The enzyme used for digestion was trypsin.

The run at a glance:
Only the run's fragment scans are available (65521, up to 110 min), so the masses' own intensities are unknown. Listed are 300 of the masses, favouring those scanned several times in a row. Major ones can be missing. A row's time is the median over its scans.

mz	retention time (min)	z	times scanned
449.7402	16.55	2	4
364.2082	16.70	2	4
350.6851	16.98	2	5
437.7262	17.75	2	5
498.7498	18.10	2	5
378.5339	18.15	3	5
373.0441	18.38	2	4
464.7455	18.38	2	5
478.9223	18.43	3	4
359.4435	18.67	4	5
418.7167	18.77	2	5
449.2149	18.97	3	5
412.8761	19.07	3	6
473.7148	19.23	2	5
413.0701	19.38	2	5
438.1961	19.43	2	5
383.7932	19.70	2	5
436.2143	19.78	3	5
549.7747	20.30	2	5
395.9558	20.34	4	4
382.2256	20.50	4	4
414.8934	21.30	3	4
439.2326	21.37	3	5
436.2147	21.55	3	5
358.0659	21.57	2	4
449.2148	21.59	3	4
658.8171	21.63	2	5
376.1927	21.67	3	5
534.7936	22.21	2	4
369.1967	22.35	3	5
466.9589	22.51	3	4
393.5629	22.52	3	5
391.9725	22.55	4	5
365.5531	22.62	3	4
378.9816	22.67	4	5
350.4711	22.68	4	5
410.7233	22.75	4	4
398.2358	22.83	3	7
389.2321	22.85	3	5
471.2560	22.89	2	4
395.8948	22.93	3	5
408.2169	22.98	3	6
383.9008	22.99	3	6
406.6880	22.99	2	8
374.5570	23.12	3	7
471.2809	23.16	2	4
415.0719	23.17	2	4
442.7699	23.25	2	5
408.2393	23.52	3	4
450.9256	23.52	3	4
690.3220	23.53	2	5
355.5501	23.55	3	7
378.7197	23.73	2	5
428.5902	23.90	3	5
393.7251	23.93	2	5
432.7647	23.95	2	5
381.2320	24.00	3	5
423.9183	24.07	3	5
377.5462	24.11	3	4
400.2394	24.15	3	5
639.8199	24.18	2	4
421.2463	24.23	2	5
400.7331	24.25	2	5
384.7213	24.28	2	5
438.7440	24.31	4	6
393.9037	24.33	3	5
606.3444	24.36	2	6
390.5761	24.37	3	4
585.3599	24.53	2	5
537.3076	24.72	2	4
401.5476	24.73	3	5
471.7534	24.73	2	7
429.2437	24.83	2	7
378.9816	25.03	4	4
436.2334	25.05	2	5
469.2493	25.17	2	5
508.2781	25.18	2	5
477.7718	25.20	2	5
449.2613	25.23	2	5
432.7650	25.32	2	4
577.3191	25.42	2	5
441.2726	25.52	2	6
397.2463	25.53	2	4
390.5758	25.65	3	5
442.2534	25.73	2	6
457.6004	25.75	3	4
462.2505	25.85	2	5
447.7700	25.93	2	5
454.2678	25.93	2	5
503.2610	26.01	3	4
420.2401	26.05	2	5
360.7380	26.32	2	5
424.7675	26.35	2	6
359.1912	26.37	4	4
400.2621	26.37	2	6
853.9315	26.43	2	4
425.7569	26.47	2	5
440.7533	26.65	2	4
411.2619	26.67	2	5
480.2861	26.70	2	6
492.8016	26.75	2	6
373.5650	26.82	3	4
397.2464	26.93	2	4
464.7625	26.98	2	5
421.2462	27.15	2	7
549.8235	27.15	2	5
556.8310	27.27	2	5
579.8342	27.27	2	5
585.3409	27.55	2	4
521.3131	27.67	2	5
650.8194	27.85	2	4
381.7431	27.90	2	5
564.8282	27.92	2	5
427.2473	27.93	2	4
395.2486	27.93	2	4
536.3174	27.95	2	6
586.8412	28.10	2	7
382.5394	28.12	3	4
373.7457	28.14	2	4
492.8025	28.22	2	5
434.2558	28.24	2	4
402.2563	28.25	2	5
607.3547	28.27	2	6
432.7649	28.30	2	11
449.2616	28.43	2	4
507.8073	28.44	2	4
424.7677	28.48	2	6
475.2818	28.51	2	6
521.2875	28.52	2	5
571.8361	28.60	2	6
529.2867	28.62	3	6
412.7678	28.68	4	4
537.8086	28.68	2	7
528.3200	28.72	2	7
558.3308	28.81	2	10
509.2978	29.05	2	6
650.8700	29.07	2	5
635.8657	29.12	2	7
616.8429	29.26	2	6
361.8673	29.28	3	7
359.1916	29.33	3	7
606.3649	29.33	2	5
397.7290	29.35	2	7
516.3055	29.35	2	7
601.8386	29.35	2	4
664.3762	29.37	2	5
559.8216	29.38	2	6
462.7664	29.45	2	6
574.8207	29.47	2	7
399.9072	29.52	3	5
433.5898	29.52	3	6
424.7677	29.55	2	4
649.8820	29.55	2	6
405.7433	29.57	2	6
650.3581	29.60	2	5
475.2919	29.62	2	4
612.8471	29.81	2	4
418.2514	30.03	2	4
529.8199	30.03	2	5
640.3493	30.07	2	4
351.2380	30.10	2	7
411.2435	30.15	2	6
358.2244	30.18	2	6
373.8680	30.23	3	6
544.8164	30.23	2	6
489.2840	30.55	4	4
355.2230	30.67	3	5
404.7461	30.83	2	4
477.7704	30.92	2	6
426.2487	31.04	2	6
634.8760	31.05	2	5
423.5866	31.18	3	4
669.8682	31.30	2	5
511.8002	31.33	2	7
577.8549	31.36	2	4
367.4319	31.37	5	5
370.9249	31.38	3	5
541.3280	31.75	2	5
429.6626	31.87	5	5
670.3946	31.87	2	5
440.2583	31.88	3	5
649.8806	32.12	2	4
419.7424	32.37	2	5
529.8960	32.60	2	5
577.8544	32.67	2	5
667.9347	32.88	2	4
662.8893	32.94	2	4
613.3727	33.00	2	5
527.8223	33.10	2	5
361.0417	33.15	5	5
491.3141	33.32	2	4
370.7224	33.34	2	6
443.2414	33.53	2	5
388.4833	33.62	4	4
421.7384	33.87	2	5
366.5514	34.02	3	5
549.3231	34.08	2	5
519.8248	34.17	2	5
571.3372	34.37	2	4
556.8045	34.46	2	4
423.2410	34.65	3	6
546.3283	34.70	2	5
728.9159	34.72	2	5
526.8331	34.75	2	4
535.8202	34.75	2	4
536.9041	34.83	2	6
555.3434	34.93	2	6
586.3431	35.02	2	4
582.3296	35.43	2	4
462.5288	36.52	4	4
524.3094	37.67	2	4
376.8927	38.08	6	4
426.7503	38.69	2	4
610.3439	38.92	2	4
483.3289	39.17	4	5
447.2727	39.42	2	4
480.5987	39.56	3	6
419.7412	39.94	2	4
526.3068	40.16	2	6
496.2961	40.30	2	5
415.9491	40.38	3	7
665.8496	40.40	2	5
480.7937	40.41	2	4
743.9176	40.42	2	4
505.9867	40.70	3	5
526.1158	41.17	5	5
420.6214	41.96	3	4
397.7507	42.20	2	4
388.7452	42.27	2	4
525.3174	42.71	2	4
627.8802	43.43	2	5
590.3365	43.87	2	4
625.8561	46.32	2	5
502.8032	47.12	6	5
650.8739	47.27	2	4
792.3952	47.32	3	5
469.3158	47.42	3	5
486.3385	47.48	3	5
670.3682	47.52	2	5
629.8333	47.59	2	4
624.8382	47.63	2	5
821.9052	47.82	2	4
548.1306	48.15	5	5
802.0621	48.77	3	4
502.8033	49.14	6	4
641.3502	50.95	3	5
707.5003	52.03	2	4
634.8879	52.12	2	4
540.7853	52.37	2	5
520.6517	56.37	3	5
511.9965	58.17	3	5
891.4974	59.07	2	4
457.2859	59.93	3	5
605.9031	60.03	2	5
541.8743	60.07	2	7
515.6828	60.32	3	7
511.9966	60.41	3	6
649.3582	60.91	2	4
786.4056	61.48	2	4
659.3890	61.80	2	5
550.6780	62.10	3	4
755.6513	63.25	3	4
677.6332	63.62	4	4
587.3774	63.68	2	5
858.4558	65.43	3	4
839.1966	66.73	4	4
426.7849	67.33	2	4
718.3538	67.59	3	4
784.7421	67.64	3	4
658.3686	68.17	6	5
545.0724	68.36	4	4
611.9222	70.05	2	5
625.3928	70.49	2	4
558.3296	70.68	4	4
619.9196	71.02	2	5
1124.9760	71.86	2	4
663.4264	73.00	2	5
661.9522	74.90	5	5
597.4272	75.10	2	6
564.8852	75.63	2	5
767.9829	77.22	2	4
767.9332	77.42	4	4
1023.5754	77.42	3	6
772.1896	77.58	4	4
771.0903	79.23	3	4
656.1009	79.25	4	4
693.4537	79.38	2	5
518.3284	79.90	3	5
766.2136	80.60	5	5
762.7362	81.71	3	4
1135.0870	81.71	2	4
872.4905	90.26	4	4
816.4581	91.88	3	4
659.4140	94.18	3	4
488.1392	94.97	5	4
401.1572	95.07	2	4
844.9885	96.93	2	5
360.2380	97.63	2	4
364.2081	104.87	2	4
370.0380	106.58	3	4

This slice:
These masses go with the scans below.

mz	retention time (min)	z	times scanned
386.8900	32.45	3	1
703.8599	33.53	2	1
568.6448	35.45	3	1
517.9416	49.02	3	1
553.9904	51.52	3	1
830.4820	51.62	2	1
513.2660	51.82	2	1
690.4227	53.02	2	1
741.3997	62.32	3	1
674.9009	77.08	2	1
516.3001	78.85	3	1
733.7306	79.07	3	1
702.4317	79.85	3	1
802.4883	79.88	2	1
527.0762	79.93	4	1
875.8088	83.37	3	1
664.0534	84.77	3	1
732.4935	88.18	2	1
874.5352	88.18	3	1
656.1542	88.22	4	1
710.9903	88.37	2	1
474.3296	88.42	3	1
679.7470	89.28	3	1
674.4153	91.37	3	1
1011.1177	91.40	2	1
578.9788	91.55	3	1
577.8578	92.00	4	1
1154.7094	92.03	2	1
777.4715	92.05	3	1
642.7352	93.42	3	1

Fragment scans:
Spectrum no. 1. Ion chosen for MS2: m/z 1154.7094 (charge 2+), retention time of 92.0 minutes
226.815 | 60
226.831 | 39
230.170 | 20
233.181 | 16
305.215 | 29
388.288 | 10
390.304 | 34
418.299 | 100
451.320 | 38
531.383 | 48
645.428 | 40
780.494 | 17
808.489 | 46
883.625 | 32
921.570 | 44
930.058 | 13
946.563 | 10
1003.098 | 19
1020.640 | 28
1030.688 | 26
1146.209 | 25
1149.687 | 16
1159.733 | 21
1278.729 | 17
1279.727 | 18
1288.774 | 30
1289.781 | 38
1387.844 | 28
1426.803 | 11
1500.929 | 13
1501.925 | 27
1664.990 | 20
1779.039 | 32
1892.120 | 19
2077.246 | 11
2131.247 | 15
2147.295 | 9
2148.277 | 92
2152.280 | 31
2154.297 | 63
Ranked matches:
1) [TMTpro]-LINYLVEEFK[TMTpro]K[TMTpro]: 99%
Annotated peaks: {"451.320": "y1", "883.625": "y2", "1030.688": "y3", "1159.733": "y4", "1288.774": "y5", "1387.844": "y6", "1500.929": "y7", "418.299": "b1", "531.383": "b2", "645.428": "b3", "808.489": "b4", "921.570": "b5", "1020.640": "b6", "1149.687": "b7", "1278.729": "b8", "390.304": "a1", "780.494": "a4", "305.215": "whole tag", "1279.727": "b8 isotope", "1289.781": "y5 isotope"}

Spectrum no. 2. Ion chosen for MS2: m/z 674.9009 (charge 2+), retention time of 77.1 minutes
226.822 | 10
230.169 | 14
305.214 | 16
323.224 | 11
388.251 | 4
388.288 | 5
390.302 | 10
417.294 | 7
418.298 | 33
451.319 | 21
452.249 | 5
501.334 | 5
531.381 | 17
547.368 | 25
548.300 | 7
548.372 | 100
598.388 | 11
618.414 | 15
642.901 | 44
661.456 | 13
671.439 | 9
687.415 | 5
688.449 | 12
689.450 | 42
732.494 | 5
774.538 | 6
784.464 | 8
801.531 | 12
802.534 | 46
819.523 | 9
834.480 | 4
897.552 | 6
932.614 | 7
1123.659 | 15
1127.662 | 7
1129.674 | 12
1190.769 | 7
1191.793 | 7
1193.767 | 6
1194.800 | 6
Ranked matches:
1) [Acetyl]-MRSISALPK[TMTpro]: 95%
Annotated peaks: {"451.319": "y1", "548.372": "y2", "661.456": "y3", "732.494": "y4", "819.523": "y5", "932.614": "y6", "305.214": "whole tag"}

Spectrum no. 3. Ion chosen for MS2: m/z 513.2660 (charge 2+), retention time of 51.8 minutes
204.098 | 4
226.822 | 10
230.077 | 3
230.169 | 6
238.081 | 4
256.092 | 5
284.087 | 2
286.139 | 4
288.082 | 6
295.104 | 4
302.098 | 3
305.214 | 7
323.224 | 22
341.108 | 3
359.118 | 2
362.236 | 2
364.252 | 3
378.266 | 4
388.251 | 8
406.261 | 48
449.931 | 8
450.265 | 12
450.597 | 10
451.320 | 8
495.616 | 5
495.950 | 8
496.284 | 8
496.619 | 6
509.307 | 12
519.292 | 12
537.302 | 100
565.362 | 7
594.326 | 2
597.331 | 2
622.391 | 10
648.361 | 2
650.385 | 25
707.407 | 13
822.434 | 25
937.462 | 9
Ranked matches:
1) [TMTpro]-TMLGDNA: 60%
Annotated peaks: {"204.098": "y2", "406.261": "b1", "537.302": "b2", "650.385": "b3", "707.407": "b4", "822.434": "b5", "302.098": "y3-NH3", "359.118": "y4-NH3", "519.292": "b2-H2O", "378.266": "a1", "509.307": "a2", "622.391": "a3", "230.077": "DN internal", "286.139": "LGD internal", "305.214": "whole tag"}

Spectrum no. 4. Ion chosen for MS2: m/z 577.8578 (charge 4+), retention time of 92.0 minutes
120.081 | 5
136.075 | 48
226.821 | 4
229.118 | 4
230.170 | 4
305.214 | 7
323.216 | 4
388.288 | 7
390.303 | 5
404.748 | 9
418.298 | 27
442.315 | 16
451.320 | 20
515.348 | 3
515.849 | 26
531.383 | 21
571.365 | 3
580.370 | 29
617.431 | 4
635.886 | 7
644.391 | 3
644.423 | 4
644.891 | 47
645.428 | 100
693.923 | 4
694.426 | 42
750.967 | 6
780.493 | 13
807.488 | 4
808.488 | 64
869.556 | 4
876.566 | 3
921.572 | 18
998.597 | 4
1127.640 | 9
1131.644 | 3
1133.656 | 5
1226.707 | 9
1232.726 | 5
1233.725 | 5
Same neutral mass as scan 1, at another charge and at about the same time. Shared peaks include that scan's b1, b2, b3, b4, b5 and y1.
Ranked matches:
1) [TMTpro]-LINYLVEEFK[TMTpro]K[TMTpro]: 99%
Annotated peaks: {"451.320": "y1", "442.315": "y2(2+)", "515.849": "y3(2+)", "580.370": "y4(2+)", "644.891": "y5(2+)", "694.426": "y6(2+)", "750.967": "y7(2+)", "418.298": "b1", "531.383": "b2", "645.428": "b3", "808.488": "b4", "921.572": "b5", "571.365": "y4-H2O(2+)", "635.886": "y5-H2O(2+)", "390.303": "a1", "617.431": "a3", "780.493": "a4", "229.118": "VE internal", "120.081": "imm. F", "136.075": "imm. Y", "305.214": "whole tag"}

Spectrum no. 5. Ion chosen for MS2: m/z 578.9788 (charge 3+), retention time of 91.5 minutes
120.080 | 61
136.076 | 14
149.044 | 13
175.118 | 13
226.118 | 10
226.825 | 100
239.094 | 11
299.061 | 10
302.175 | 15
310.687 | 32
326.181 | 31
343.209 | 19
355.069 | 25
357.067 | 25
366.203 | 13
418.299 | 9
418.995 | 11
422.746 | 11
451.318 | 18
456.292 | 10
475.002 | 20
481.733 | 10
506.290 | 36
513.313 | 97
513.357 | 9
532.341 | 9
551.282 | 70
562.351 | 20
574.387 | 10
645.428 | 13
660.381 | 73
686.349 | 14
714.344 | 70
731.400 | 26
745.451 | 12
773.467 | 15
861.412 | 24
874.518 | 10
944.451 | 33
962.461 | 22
Ranked matches:
1) [TMTpro]-MDYFTLFGLPAR: 99%
Annotated peaks: {"175.118": "y1", "343.209": "y3", "456.292": "y4", "513.313": "y5", "660.381": "y6", "773.467": "y7", "874.518": "y8", "551.282": "b2", "714.344": "b3", "861.412": "b4", "962.461": "b5", "326.181": "y3-NH3", "944.451": "b5-H2O", "686.349": "a3", "120.080": "imm. F", "136.076": "imm. Y"}

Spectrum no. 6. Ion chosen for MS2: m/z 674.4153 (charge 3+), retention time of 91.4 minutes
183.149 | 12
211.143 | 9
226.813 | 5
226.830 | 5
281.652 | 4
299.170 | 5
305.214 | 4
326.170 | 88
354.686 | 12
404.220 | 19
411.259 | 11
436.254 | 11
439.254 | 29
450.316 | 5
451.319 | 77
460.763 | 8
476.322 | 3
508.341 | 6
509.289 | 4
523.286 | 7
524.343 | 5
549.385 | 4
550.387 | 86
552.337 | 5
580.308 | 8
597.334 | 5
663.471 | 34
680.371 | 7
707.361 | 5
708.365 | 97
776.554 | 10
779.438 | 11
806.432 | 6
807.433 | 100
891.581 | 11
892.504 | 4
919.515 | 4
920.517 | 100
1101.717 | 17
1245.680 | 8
Ranked matches:
1) [TMTpro]-MSGQVLPLDLLVK[TMTpro]: 99%
Annotated peaks: {"451.319": "y1", "550.387": "y2", "663.471": "y3", "776.554": "y4", "891.581": "y5", "1101.717": "y7", "436.254": "b1", "523.286": "b2", "580.308": "b3", "708.365": "b4", "807.433": "b5", "920.517": "b6", "1245.680": "b9", "680.371": "a4", "779.438": "a5", "183.149": "LP-CO internal", "211.143": "LP internal", "326.170": "PLD internal", "439.254": "LPLD internal", "552.337": "PLDLL internal", "305.214": "whole tag"}

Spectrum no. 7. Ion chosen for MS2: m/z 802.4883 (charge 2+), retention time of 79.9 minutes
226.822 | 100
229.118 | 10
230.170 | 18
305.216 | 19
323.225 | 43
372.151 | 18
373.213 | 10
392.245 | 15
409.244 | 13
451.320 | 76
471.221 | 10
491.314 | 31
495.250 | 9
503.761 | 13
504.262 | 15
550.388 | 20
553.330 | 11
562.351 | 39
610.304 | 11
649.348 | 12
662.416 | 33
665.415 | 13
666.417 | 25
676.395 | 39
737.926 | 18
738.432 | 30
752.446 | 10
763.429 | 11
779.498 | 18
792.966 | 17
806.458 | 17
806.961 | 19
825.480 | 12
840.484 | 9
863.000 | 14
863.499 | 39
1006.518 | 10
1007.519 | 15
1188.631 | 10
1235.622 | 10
Ranked matches:
1) [TMTpro]-FTLIYPNK[TMTpro]: 95%
Annotated peaks: {"451.320": "y1", "662.416": "y3", "825.480": "y4", "553.330": "b2", "666.417": "b3", "779.498": "b4", "305.216": "whole tag"}
Further peaks fit a co-eluting peptide: [TMTpro]-SVANSQDIDLVVDANAVAYNSSDVK[TMTpro], charge 4, m/z 801.42; its peaks: b2 491.314, y2 550.388, b3 562.351, y3 665.415, b4 676.395, y4 752.446, b5 763.429, b7 1006.518

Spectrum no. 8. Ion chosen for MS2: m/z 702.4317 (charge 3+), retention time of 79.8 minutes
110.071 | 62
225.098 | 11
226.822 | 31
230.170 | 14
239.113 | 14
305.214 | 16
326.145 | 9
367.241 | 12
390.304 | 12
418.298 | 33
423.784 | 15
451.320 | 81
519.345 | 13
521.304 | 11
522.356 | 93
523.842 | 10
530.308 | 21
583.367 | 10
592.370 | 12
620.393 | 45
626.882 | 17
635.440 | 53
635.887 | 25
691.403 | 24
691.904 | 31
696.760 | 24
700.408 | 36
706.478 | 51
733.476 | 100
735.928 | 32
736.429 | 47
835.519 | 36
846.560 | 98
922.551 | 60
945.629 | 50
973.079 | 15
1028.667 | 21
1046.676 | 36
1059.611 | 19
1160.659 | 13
Ranked matches:
1) [TMTpro]-ITTLLVTHSEALAK[TMTpro]: 65%
2) [TMTpro]-ITTILVTHSEALAK[TMTpro]: 35%
The sequence fits with Ile and with Leu.
Annotated peaks, assuming the first: {"451.320": "y1", "522.356": "y2", "635.440": "y3", "706.478": "y4", "835.519": "y5", "922.551": "y6", "1059.611": "y7", "530.308": "y7(2+)", "1160.659": "y8", "418.298": "b1", "519.345": "b2", "620.393": "b3", "733.476": "b4", "846.560": "b5", "945.629": "b6", "1046.676": "b7", "592.370": "b8(2+)", "635.887": "b9(2+)", "700.408": "b10(2+)", "735.928": "b11(2+)", "521.304": "y7-H2O(2+)", "1028.667": "b7-H2O", "583.367": "b8-H2O(2+)", "626.882": "b9-H2O(2+)", "691.403": "b10-H2O(2+)", "390.304": "a1", "696.760": "prec-NH3(3+)", "225.098": "HS internal", "239.113": "TH internal", "326.145": "THS internal", "110.071": "imm. H", "305.214": "whole tag", "691.904": "b10-H2O(2+) isotope", "736.429": "b11(2+) isotope"}

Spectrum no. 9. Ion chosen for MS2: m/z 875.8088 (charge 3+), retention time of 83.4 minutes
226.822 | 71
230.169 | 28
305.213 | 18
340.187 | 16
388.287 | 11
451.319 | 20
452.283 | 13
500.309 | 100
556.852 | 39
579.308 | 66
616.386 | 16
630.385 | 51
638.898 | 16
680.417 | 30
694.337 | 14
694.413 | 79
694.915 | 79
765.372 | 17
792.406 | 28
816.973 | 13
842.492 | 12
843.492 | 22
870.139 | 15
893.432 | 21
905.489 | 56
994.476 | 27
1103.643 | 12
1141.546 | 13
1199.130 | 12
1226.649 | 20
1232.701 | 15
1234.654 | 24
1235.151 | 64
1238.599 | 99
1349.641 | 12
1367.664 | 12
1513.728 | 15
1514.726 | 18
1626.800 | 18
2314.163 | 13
Ranked matches:
1) [TMTpro]-FK[TMTpro]DIFQPFTQADTTTTR: 99%
Annotated peaks: {"579.308": "y5", "694.337": "y6", "765.372": "y7", "893.432": "y8", "994.476": "y9", "1141.546": "y10", "1238.599": "y11", "1513.728": "y13", "1626.800": "y14", "452.283": "b1", "500.309": "b3(2+)", "556.852": "b4(2+)", "630.385": "b5(2+)", "694.413": "b6(2+)", "1349.641": "y12-NH3", "870.139": "prec-NH3(3+)", "305.213": "whole tag", "694.915": "b6(2+) isotope", "1514.726": "y13 isotope"}

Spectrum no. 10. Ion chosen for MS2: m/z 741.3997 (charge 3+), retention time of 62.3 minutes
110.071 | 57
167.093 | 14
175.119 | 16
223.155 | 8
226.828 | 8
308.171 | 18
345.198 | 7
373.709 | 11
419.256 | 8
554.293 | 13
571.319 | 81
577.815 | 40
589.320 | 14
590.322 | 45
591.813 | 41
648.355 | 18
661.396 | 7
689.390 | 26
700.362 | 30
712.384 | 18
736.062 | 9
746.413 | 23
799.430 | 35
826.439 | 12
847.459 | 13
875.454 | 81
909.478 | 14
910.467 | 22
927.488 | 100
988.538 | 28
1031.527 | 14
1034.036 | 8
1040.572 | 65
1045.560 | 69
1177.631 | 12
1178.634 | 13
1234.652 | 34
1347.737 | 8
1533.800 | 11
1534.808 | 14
Ranked matches:
1) [TMTpro]-NGNVGEIGHIQVEPLGER: 99%
Annotated peaks: {"175.119": "y1", "571.319": "y5", "700.362": "y6", "799.430": "y7", "927.488": "y8", "1040.572": "y9", "1177.631": "y10", "589.320": "y10(2+)", "1234.652": "y11", "1347.737": "y12", "1533.800": "y14", "419.256": "b1", "590.322": "b3", "689.390": "b4", "746.413": "b5", "875.454": "b6", "988.538": "b7", "1045.560": "b8", "591.813": "b9(2+)", "648.355": "b10(2+)", "712.384": "b11(2+)", "826.439": "b13(2+)", "554.293": "y5-NH3", "909.478": "y8-H2O", "910.467": "y8-NH3", "661.396": "a4", "847.459": "a6", "308.171": "IGH internal", "110.071": "imm. H", "1178.634": "y10 isotope", "1534.808": "y14 isotope"}

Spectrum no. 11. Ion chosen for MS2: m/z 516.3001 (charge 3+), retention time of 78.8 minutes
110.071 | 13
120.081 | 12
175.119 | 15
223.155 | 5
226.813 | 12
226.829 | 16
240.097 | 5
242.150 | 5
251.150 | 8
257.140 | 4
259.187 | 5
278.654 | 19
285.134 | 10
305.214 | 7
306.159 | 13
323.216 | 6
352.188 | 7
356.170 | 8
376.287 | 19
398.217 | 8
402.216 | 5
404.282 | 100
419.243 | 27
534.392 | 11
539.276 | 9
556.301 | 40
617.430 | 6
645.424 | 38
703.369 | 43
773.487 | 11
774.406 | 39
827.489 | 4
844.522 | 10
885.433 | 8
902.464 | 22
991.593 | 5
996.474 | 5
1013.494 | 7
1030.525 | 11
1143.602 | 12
Ranked matches:
1) [TMTpro]-VLQQAFHLMR: 99%
Annotated peaks: {"175.119": "y1", "306.159": "y2", "419.243": "y3", "556.301": "y4", "278.654": "y4(2+)", "703.369": "y5", "352.188": "y5(2+)", "774.406": "y6", "902.464": "y7", "1030.525": "y8", "1143.602": "y9", "404.282": "b1", "645.424": "b3", "773.487": "b4", "844.522": "b5", "991.593": "b6", "402.216": "y3-NH3", "539.276": "y4-NH3", "885.433": "y7-NH3", "1013.494": "y8-NH3", "827.489": "b5-NH3", "376.287": "a1", "617.430": "a3", "223.155": "HL-CO internal", "242.150": "LQ internal", "251.150": "HL internal", "257.140": "FH-CO internal", "285.134": "FH internal", "356.170": "AFH internal", "398.217": "FHL internal", "110.071": "imm. H", "120.081": "imm. F", "305.214": "whole tag"}

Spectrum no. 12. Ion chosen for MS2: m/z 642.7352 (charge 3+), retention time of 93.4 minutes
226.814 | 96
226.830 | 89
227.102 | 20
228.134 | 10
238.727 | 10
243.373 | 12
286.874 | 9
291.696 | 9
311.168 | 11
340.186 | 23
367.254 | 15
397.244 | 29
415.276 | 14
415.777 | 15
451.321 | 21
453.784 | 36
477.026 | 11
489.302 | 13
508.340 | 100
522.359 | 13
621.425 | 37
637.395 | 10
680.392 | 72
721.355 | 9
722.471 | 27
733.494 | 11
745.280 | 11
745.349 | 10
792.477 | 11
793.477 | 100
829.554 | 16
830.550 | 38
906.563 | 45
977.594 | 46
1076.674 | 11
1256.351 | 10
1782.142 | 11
Ranked matches:
1) [TMTpro]-LFDLLAVQTIGK[TMTpro]: 99%
Annotated peaks: {"451.321": "y1", "508.340": "y2", "621.425": "y3", "722.471": "y4", "680.392": "b3", "793.477": "b4", "906.563": "b5", "977.594": "b6", "1076.674": "b7", "228.134": "VQ internal"}

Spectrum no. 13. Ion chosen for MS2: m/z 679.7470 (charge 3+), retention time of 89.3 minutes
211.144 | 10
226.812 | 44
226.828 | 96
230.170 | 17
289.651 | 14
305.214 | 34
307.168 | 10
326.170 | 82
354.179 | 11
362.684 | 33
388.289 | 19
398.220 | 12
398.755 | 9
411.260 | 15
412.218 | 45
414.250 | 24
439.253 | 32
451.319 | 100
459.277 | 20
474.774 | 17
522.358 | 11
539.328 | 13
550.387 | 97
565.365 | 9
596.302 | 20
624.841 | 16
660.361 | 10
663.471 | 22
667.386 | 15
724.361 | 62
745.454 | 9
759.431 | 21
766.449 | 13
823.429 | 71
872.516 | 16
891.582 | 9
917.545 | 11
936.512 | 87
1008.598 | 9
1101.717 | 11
Relative to scan 6, this peptide measures about 16.00 Da heavier. The peaks in common include that scan's y1, y2, y3, y5 and y7. Moved by the same mass: that scan's b3 to 596.302, b4 to 724.361, b5 to 823.429, b6 to 936.512.
Ranked matches:
1) [TMTpro]-M[Oxidation]SGQVLPLDLLVK[TMTpro]: 99%
Annotated peaks: {"451.319": "y1", "550.387": "y2", "663.471": "y3", "891.582": "y5", "1101.717": "y7", "596.302": "b3", "724.361": "b4", "823.429": "b5", "936.512": "b6", "660.361": "b4-CH4SO", "759.431": "b5-CH4SO", "872.516": "b6-CH4SO", "211.144": "LP internal", "326.170": "PLD internal", "439.253": "LPLD internal", "305.214": "whole tag"}

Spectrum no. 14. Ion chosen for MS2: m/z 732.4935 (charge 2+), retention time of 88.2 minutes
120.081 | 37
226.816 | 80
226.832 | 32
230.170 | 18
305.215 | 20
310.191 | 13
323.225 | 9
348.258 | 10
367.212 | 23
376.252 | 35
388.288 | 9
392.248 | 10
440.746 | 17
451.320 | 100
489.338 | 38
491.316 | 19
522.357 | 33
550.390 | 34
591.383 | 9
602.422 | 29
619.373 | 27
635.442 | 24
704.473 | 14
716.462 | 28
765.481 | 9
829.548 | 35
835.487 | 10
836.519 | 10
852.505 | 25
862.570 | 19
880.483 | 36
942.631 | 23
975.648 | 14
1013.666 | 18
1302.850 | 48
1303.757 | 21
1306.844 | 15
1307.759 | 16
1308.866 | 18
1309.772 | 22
Ranked matches:
1) [TMTpro]-ALLNLLAK[TMTpro]: 99%
Annotated peaks: {"451.320": "y1", "522.357": "y2", "635.442": "y3", "862.570": "y5", "975.648": "y6", "376.252": "b1", "489.338": "b2", "602.422": "b3", "716.462": "b4", "829.548": "b5", "942.631": "b6", "1013.666": "b7", "348.258": "a1", "305.215": "whole tag"}

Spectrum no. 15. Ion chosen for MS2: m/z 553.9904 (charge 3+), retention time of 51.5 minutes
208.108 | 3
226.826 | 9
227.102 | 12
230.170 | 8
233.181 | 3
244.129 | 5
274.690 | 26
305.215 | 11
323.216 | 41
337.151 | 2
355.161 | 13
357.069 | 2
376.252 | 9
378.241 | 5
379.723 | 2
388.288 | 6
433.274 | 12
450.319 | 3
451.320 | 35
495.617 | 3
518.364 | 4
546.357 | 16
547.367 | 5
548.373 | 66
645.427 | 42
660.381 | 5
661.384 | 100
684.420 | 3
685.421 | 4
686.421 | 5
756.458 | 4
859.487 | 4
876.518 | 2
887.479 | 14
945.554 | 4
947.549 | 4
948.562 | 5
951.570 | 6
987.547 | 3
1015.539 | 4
Ranked matches:
1) [TMTpro]-AGLDPEQPPK[TMTpro]: 99%
Annotated peaks: {"451.320": "y1", "548.373": "y2", "274.690": "y2(2+)", "645.427": "y3", "323.216": "y3(2+)", "376.252": "b1", "433.274": "b2", "546.357": "b3", "661.384": "b4", "887.479": "b6", "1015.539": "b7", "756.458": "y4-NH3", "518.364": "a3", "859.487": "a6", "987.547": "a7", "227.102": "PE internal", "337.151": "PEQ-H2O internal", "355.161": "PEQ internal", "305.215": "whole tag"}

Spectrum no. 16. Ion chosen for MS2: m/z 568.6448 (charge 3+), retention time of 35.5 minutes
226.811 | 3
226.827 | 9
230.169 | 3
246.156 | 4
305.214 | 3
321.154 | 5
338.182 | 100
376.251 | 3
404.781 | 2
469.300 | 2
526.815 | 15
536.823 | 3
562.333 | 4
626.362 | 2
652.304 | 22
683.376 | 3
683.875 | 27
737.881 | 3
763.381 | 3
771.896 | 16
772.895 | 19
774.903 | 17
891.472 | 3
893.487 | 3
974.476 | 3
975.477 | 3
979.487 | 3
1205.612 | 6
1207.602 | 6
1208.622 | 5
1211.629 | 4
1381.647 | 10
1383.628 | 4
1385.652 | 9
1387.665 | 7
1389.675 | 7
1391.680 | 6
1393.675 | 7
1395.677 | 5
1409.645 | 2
Ranked matches:
1) [TMTpro]-AK[TMTpro]EDAQDYR: 99%
Annotated peaks: {"338.182": "y2", "652.304": "y5", "376.251": "b1", "404.781": "b2(2+)", "469.300": "b3(2+)", "526.815": "b4(2+)", "562.333": "b5(2+)", "626.362": "b6(2+)", "683.875": "b7(2+)", "321.154": "y2-NH3", "305.214": "whole tag"}

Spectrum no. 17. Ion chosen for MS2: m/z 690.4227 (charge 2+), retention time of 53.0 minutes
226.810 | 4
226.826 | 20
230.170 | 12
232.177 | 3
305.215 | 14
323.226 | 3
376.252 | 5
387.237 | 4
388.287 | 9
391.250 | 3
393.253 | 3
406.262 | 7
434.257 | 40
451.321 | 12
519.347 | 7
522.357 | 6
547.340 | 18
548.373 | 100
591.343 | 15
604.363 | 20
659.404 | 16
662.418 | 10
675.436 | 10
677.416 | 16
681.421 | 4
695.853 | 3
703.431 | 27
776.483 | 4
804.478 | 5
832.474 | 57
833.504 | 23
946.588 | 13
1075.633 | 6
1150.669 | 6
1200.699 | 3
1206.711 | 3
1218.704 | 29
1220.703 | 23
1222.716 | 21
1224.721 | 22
Ranked matches:
1) [TMTpro]-EIGVEPK[TMTpro]: 99%
Annotated peaks: {"451.321": "y1", "548.373": "y2", "677.416": "y3", "776.483": "y4", "833.504": "y5", "946.588": "y6", "434.257": "b1", "547.340": "b2", "604.363": "b3", "703.431": "b4", "832.474": "b5", "659.404": "y3-H2O", "406.262": "a1", "519.347": "a2", "675.436": "a4", "804.478": "a5", "681.421": "prec-H2O(2+)", "305.215": "whole tag"}

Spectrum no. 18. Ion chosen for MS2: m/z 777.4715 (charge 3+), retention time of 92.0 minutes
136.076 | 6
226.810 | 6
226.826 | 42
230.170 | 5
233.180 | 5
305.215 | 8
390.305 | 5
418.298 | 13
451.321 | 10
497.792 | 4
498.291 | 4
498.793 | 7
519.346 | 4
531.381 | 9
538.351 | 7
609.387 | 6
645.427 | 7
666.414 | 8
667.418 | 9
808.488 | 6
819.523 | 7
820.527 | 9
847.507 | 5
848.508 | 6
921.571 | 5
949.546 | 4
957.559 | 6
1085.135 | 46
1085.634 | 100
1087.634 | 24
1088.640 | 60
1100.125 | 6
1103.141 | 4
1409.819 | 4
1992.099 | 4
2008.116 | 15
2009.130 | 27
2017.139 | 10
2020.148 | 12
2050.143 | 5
Ranked matches:
1) [TMTpro]-LINYLVEEFK[TMTpro]K[TMTpro], carrying a sodium ion in place of a proton (+21.982 Da) at an undetermined site: 40%
Annotated peaks: {"451.321": "y1", "1409.819": "y6", "418.298": "b1", "531.381": "b2", "645.427": "b3", "808.488": "b4", "921.571": "b5", "390.305": "a1", "136.076": "imm. Y", "305.215": "whole tag"}

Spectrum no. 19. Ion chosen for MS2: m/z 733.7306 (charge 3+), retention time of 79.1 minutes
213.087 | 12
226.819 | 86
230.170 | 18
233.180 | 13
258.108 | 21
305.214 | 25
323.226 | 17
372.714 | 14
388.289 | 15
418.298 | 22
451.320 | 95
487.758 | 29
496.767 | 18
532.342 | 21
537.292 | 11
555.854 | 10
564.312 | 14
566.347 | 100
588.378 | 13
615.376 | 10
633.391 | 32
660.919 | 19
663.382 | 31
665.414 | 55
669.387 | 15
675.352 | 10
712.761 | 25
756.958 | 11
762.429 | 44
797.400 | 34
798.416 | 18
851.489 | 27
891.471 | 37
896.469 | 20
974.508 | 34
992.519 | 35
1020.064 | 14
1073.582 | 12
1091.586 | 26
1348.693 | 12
Ranked matches:
1) [TMTpro]-LNTEETVQEWVDK[TMTpro]: 99%
Annotated peaks: {"451.320": "y1", "566.347": "y2", "665.414": "y3", "851.489": "y4", "418.298": "b1", "532.342": "b2", "633.391": "b3", "762.429": "b4", "891.471": "b5", "992.519": "b6", "1091.586": "b7", "1348.693": "b9", "615.376": "b3-H2O", "974.508": "b6-H2O", "1073.582": "b7-H2O", "258.108": "QE internal", "305.214": "whole tag"}

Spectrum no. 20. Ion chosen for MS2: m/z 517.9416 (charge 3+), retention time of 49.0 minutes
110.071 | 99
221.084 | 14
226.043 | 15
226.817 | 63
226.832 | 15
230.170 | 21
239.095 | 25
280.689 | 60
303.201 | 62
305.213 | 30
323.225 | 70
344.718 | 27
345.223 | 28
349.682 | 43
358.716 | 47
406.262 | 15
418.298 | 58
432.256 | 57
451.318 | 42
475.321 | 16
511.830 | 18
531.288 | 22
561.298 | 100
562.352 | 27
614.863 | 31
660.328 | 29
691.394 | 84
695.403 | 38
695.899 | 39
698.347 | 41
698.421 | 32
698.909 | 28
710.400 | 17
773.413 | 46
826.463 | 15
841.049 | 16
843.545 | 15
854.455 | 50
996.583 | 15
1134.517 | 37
Ranked matches:
1) [TMTpro]-IGSEYHELSGR: 99%
Annotated peaks: {"432.256": "y4", "561.298": "y5", "349.682": "y6(2+)", "1134.517": "y10", "418.298": "b1", "475.321": "b2", "562.352": "b3", "691.394": "b4", "854.455": "b5", "826.463": "a5", "110.071": "imm. H", "305.213": "whole tag"}

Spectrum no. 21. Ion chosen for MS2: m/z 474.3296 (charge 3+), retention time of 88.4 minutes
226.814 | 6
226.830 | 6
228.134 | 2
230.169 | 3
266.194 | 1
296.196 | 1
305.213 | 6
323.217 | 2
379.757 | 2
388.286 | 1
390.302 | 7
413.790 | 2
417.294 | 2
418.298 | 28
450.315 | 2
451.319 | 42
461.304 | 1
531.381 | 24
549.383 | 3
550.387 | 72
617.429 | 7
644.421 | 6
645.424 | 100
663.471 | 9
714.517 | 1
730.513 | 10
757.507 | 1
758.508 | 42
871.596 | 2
Ranked matches:
1) [TMTpro]-ILNLIVK[TMTpro]: 99%
Annotated peaks: {"451.319": "y1", "550.387": "y2", "663.471": "y3", "418.298": "b1", "531.381": "b2", "645.424": "b3", "758.508": "b4", "871.596": "b5", "390.302": "a1", "617.429": "a3", "730.513": "a4", "228.134": "LN internal", "305.213": "whole tag"}

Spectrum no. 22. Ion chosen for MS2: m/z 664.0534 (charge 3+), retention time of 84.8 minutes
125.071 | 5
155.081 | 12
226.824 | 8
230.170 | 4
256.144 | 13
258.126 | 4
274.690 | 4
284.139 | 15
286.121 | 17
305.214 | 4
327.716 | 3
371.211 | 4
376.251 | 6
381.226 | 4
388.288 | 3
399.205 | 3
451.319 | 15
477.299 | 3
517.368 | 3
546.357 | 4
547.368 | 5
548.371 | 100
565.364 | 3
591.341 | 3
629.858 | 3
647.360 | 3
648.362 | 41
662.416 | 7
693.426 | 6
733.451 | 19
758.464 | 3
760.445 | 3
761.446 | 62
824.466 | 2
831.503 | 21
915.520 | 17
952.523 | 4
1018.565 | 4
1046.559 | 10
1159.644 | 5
Ranked matches:
1) [TMTpro]-ATGGGIPGMLPWPK[TMTpro]: 99%
Annotated peaks: {"451.319": "y1", "548.371": "y2", "274.690": "y2(2+)", "831.503": "y4", "376.251": "b1", "477.299": "b2", "591.341": "b4", "648.362": "b5", "761.446": "b6", "915.520": "b8", "1046.559": "b9", "1159.644": "b10", "733.451": "a6", "1018.565": "a9", "155.081": "PG internal", "256.144": "PW-CO internal", "284.139": "PW internal", "286.121": "PGM internal", "399.205": "IPGM internal", "305.214": "whole tag"}

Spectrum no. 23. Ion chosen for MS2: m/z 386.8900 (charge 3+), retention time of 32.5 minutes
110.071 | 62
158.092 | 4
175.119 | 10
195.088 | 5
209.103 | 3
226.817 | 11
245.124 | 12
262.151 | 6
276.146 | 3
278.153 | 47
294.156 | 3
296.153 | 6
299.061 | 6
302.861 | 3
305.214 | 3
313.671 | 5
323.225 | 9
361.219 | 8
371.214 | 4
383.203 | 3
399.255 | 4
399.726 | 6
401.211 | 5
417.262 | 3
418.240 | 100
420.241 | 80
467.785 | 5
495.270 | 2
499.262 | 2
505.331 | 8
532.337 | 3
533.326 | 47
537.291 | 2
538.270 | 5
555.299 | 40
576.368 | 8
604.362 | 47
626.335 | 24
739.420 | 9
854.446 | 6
Ranked matches:
1) [TMTpro]-DIAHGVSR: 99%
Annotated peaks: {"175.119": "y1", "262.151": "y2", "361.219": "y3", "418.240": "y4", "555.299": "y5", "278.153": "y5(2+)", "626.335": "y6", "313.671": "y6(2+)", "739.420": "y7", "420.241": "b1", "533.326": "b2", "604.362": "b3", "371.214": "b4(2+)", "399.726": "b5(2+)", "158.092": "y1-NH3", "245.124": "y2-NH3", "401.211": "y4-NH3", "537.291": "y5-H2O", "538.270": "y5-NH3", "505.331": "a2", "576.368": "a3", "195.088": "HG internal", "209.103": "AH internal", "294.156": "HGV internal", "110.071": "imm. H", "305.214": "whole tag"}

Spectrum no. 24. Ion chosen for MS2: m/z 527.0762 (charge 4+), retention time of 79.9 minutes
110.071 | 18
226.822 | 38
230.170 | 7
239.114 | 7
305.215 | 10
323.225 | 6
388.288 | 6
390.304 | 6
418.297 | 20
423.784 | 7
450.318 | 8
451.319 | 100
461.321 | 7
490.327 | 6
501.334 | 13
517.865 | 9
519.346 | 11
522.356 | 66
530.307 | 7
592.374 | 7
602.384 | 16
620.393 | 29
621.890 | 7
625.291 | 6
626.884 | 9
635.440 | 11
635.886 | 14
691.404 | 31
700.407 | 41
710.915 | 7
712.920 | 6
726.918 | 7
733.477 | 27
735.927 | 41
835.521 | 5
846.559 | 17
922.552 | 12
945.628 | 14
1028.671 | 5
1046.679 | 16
Ranked matches:
1) [TMTpro]-ITTLLVTHSEALAK[TMTpro]: 65%
2) [TMTpro]-ITTILVTHSEALAK[TMTpro]: 35%
The sequence fits with Ile and with Leu.
Annotated peaks, assuming the first: {"451.319": "y1", "522.356": "y2", "635.440": "y3", "835.521": "y5", "922.552": "y6", "530.307": "y7(2+)", "418.297": "b1", "519.346": "b2", "620.393": "b3", "733.477": "b4", "846.559": "b5", "945.628": "b6", "1046.679": "b7", "592.374": "b8(2+)", "635.886": "b9(2+)", "700.407": "b10(2+)", "735.927": "b11(2+)", "501.334": "b2-H2O", "602.384": "b3-H2O", "1028.671": "b7-H2O", "626.884": "b9-H2O(2+)", "691.404": "b10-H2O(2+)", "726.918": "b11-H2O(2+)", "390.304": "a1", "239.114": "TH internal", "110.071": "imm. H", "305.215": "whole tag"}

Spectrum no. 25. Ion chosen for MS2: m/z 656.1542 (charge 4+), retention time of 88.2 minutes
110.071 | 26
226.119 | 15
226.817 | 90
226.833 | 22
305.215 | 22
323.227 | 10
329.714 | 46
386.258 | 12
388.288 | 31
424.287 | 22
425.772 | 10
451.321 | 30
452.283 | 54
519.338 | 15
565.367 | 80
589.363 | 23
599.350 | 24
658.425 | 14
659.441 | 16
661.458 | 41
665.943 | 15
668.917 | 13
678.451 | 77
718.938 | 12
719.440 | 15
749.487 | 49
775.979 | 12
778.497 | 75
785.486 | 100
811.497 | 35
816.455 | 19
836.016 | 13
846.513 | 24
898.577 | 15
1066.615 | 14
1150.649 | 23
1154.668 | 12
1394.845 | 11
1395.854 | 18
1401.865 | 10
Ranked matches:
1) [TMTpro]-FLLATTDPQK[TMTpro]LPVTILSR: 99%
Annotated peaks: {"589.363": "y5", "785.486": "y7", "898.577": "y8", "665.943": "y9(2+)", "778.497": "y11(2+)", "519.338": "y11(3+)", "836.016": "y12(2+)", "452.283": "b1", "565.367": "b2", "678.451": "b3", "749.487": "b4", "1066.615": "b7", "424.287": "a1", "226.119": "PQ internal", "658.425": "PQK[TMTpro] internal", "305.215": "whole tag"}

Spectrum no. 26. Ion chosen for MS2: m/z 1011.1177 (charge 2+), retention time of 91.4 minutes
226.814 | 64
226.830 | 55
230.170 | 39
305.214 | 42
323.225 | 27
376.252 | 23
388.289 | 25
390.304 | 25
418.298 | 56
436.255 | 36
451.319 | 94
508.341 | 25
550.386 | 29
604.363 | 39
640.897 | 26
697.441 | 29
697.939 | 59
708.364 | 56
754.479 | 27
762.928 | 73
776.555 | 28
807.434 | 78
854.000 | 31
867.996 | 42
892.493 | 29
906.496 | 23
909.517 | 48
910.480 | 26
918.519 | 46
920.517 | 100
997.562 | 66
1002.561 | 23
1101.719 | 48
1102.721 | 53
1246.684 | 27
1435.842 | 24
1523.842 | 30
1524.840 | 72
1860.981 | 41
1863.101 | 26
The same neutral mass as scan 6, in a different charge state and at about the same time. Shared peaks include that scan's b1, b4, b5, b6, y1, y2, y4 and y7.
Ranked matches:
1) [TMTpro]-MSGQVLPLDLLVK[TMTpro]: 99%
Annotated peaks: {"451.319": "y1", "550.386": "y2", "776.555": "y4", "1101.719": "y7", "436.255": "b1", "708.364": "b4", "807.434": "b5", "920.517": "b6", "305.214": "whole tag", "1102.721": "y7 isotope"}

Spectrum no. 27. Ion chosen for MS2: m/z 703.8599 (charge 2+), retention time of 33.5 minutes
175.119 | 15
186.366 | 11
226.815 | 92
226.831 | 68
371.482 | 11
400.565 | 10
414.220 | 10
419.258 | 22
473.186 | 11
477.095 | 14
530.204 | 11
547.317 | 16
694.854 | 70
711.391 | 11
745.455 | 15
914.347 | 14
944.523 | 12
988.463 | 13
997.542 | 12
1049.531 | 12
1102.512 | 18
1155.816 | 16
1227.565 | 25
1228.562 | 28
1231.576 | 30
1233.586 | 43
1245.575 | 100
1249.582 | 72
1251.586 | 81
Ranked matches: none found

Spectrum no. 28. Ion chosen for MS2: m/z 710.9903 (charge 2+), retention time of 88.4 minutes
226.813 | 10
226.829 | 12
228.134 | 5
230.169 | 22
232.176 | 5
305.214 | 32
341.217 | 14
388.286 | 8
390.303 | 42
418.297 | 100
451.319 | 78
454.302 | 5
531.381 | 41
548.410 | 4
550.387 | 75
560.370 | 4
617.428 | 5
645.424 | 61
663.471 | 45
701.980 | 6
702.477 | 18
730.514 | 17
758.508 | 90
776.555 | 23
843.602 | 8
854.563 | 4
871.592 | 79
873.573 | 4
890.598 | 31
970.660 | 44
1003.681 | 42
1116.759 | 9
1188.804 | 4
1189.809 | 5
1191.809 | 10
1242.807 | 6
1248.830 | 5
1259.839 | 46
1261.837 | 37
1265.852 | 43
The same neutral mass as scan 21, in a different charge state and at about the same time. Recurring here: that scan's b1, b2, b3, b4, b5, y1, y2 and y3.
Ranked matches:
1) [TMTpro]-ILNLIVK[TMTpro]: 99%
Annotated peaks: {"451.319": "y1", "550.387": "y2", "663.471": "y3", "776.555": "y4", "890.598": "y5", "1003.681": "y6", "418.297": "b1", "531.381": "b2", "645.424": "b3", "758.508": "b4", "871.592": "b5", "970.660": "b6", "873.573": "y5-NH3", "854.563": "b5-NH3", "390.303": "a1", "617.428": "a3", "730.514": "a4", "843.602": "a5", "701.980": "prec-H2O(2+)", "702.477": "prec-NH3(2+)", "228.134": "LN internal", "341.217": "LNL internal", "454.302": "LNLI internal", "305.214": "whole tag"}

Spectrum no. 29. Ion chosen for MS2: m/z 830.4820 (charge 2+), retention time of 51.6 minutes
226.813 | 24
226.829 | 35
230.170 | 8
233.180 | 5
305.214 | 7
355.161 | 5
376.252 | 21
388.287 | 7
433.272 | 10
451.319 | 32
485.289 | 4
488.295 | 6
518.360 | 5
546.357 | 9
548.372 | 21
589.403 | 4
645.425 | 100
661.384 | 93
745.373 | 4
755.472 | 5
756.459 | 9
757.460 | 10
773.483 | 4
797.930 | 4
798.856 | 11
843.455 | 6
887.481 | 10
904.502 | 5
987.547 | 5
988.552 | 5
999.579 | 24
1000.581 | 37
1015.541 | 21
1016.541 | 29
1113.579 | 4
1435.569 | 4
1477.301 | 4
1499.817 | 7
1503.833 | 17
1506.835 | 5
Same neutral mass as scan 15, in a different charge state and at about the same time. Recurring here: scan 15's b2, b3, b4, b6, b7, y1, y2 and y3.
Ranked matches:
1) [TMTpro]-AGLDPEQPPK[TMTpro]: 99%
Annotated peaks: {"451.319": "y1", "548.372": "y2", "645.425": "y3", "773.483": "y4", "999.579": "y6", "376.252": "b1", "433.272": "b2", "546.357": "b3", "661.384": "b4", "887.481": "b6", "1015.541": "b7", "755.472": "y4-H2O", "756.459": "y4-NH3", "518.360": "a3", "987.547": "a7", "355.161": "PEQ internal", "305.214": "whole tag", "988.552": "a7 isotope"}

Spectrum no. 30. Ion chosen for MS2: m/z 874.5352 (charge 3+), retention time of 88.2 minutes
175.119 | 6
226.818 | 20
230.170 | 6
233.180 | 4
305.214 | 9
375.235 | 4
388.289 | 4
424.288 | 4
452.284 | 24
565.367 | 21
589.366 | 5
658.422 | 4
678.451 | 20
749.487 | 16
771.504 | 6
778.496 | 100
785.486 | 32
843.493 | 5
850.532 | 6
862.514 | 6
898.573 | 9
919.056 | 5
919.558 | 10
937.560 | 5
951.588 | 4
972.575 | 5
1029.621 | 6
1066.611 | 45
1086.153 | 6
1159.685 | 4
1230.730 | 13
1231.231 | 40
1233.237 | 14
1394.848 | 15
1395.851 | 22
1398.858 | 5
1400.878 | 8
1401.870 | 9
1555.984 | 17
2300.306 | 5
The same neutral mass as scan 25, in a different charge state and at about the same time. Recurring here: scan 25's b2, b3, b4, b7, y5, y7, y8 and y11(2+).
Ranked matches:
1) [TMTpro]-FLLATTDPQK[TMTpro]LPVTILSR: 99%
Annotated peaks: {"175.119": "y1", "375.235": "y3", "589.366": "y5", "785.486": "y7", "898.573": "y8", "1555.984": "y11", "778.496": "y11(2+)", "972.575": "y15(2+)", "452.284": "b1", "565.367": "b2", "678.451": "b3", "749.487": "b4", "850.532": "b5", "951.588": "b6", "1066.611": "b7", "862.514": "b10(2+)", "919.056": "b11(2+)", "424.288": "a1", "658.422": "PQK[TMTpro] internal", "771.504": "PQK[TMTpro]L internal", "305.214": "whole tag", "919.558": "b11(2+) isotope"}

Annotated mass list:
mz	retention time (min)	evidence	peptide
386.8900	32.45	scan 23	[TMTpro]-DIAHGVSR
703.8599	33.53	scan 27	no label
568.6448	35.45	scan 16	[TMTpro]-AK[TMTpro]EDAQDYR
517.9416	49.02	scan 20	[TMTpro]-IGSEYHELSGR
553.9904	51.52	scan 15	[TMTpro]-AGLDPEQPPK[TMTpro]
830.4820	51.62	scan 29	[TMTpro]-AGLDPEQPPK[TMTpro]
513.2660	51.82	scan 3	[TMTpro]-TMLGDNA (uncertain)
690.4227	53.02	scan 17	[TMTpro]-EIGVEPK[TMTpro]
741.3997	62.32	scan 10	[TMTpro]-NGNVGEIGHIQVEPLGER
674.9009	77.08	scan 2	[Acetyl]-MRSISALPK[TMTpro]
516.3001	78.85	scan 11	[TMTpro]-VLQQAFHLMR
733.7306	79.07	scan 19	[TMTpro]-LNTEETVQEWVDK[TMTpro]
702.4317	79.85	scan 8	[TMTpro]-ITTLLVTHSEALAK[TMTpro] (I or L uncertain)
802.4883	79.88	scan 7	[TMTpro]-FTLIYPNK[TMTpro]
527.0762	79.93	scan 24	[TMTpro]-ITTLLVTHSEALAK[TMTpro] (I or L uncertain)
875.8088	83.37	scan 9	[TMTpro]-FK[TMTpro]DIFQPFTQADTTTTR
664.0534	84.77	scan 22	[TMTpro]-ATGGGIPGMLPWPK[TMTpro]
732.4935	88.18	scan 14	[TMTpro]-ALLNLLAK[TMTpro]
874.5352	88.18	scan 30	[TMTpro]-FLLATTDPQK[TMTpro]LPVTILSR
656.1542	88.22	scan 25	[TMTpro]-FLLATTDPQK[TMTpro]LPVTILSR
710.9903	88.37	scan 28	[TMTpro]-ILNLIVK[TMTpro]
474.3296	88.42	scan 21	[TMTpro]-ILNLIVK[TMTpro]
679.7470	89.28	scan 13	[TMTpro]-M[Oxidation]SGQVLPLDLLVK[TMTpro]
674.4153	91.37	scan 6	[TMTpro]-MSGQVLPLDLLVK[TMTpro]
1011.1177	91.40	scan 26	[TMTpro]-MSGQVLPLDLLVK[TMTpro]
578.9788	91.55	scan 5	[TMTpro]-MDYFTLFGLPAR
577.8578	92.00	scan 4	[TMTpro]-LINYLVEEFK[TMTpro]K[TMTpro]
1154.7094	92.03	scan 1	[TMTpro]-LINYLVEEFK[TMTpro]K[TMTpro]
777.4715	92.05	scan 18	[TMTpro]-LINYLVEEFK[TMTpro]K[TMTpro], carrying a sodium ion in place of a proton (+21.982 Da) at an undetermined site (only a guess)
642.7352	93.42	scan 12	[TMTpro]-LFDLLAVQTIGK[TMTpro]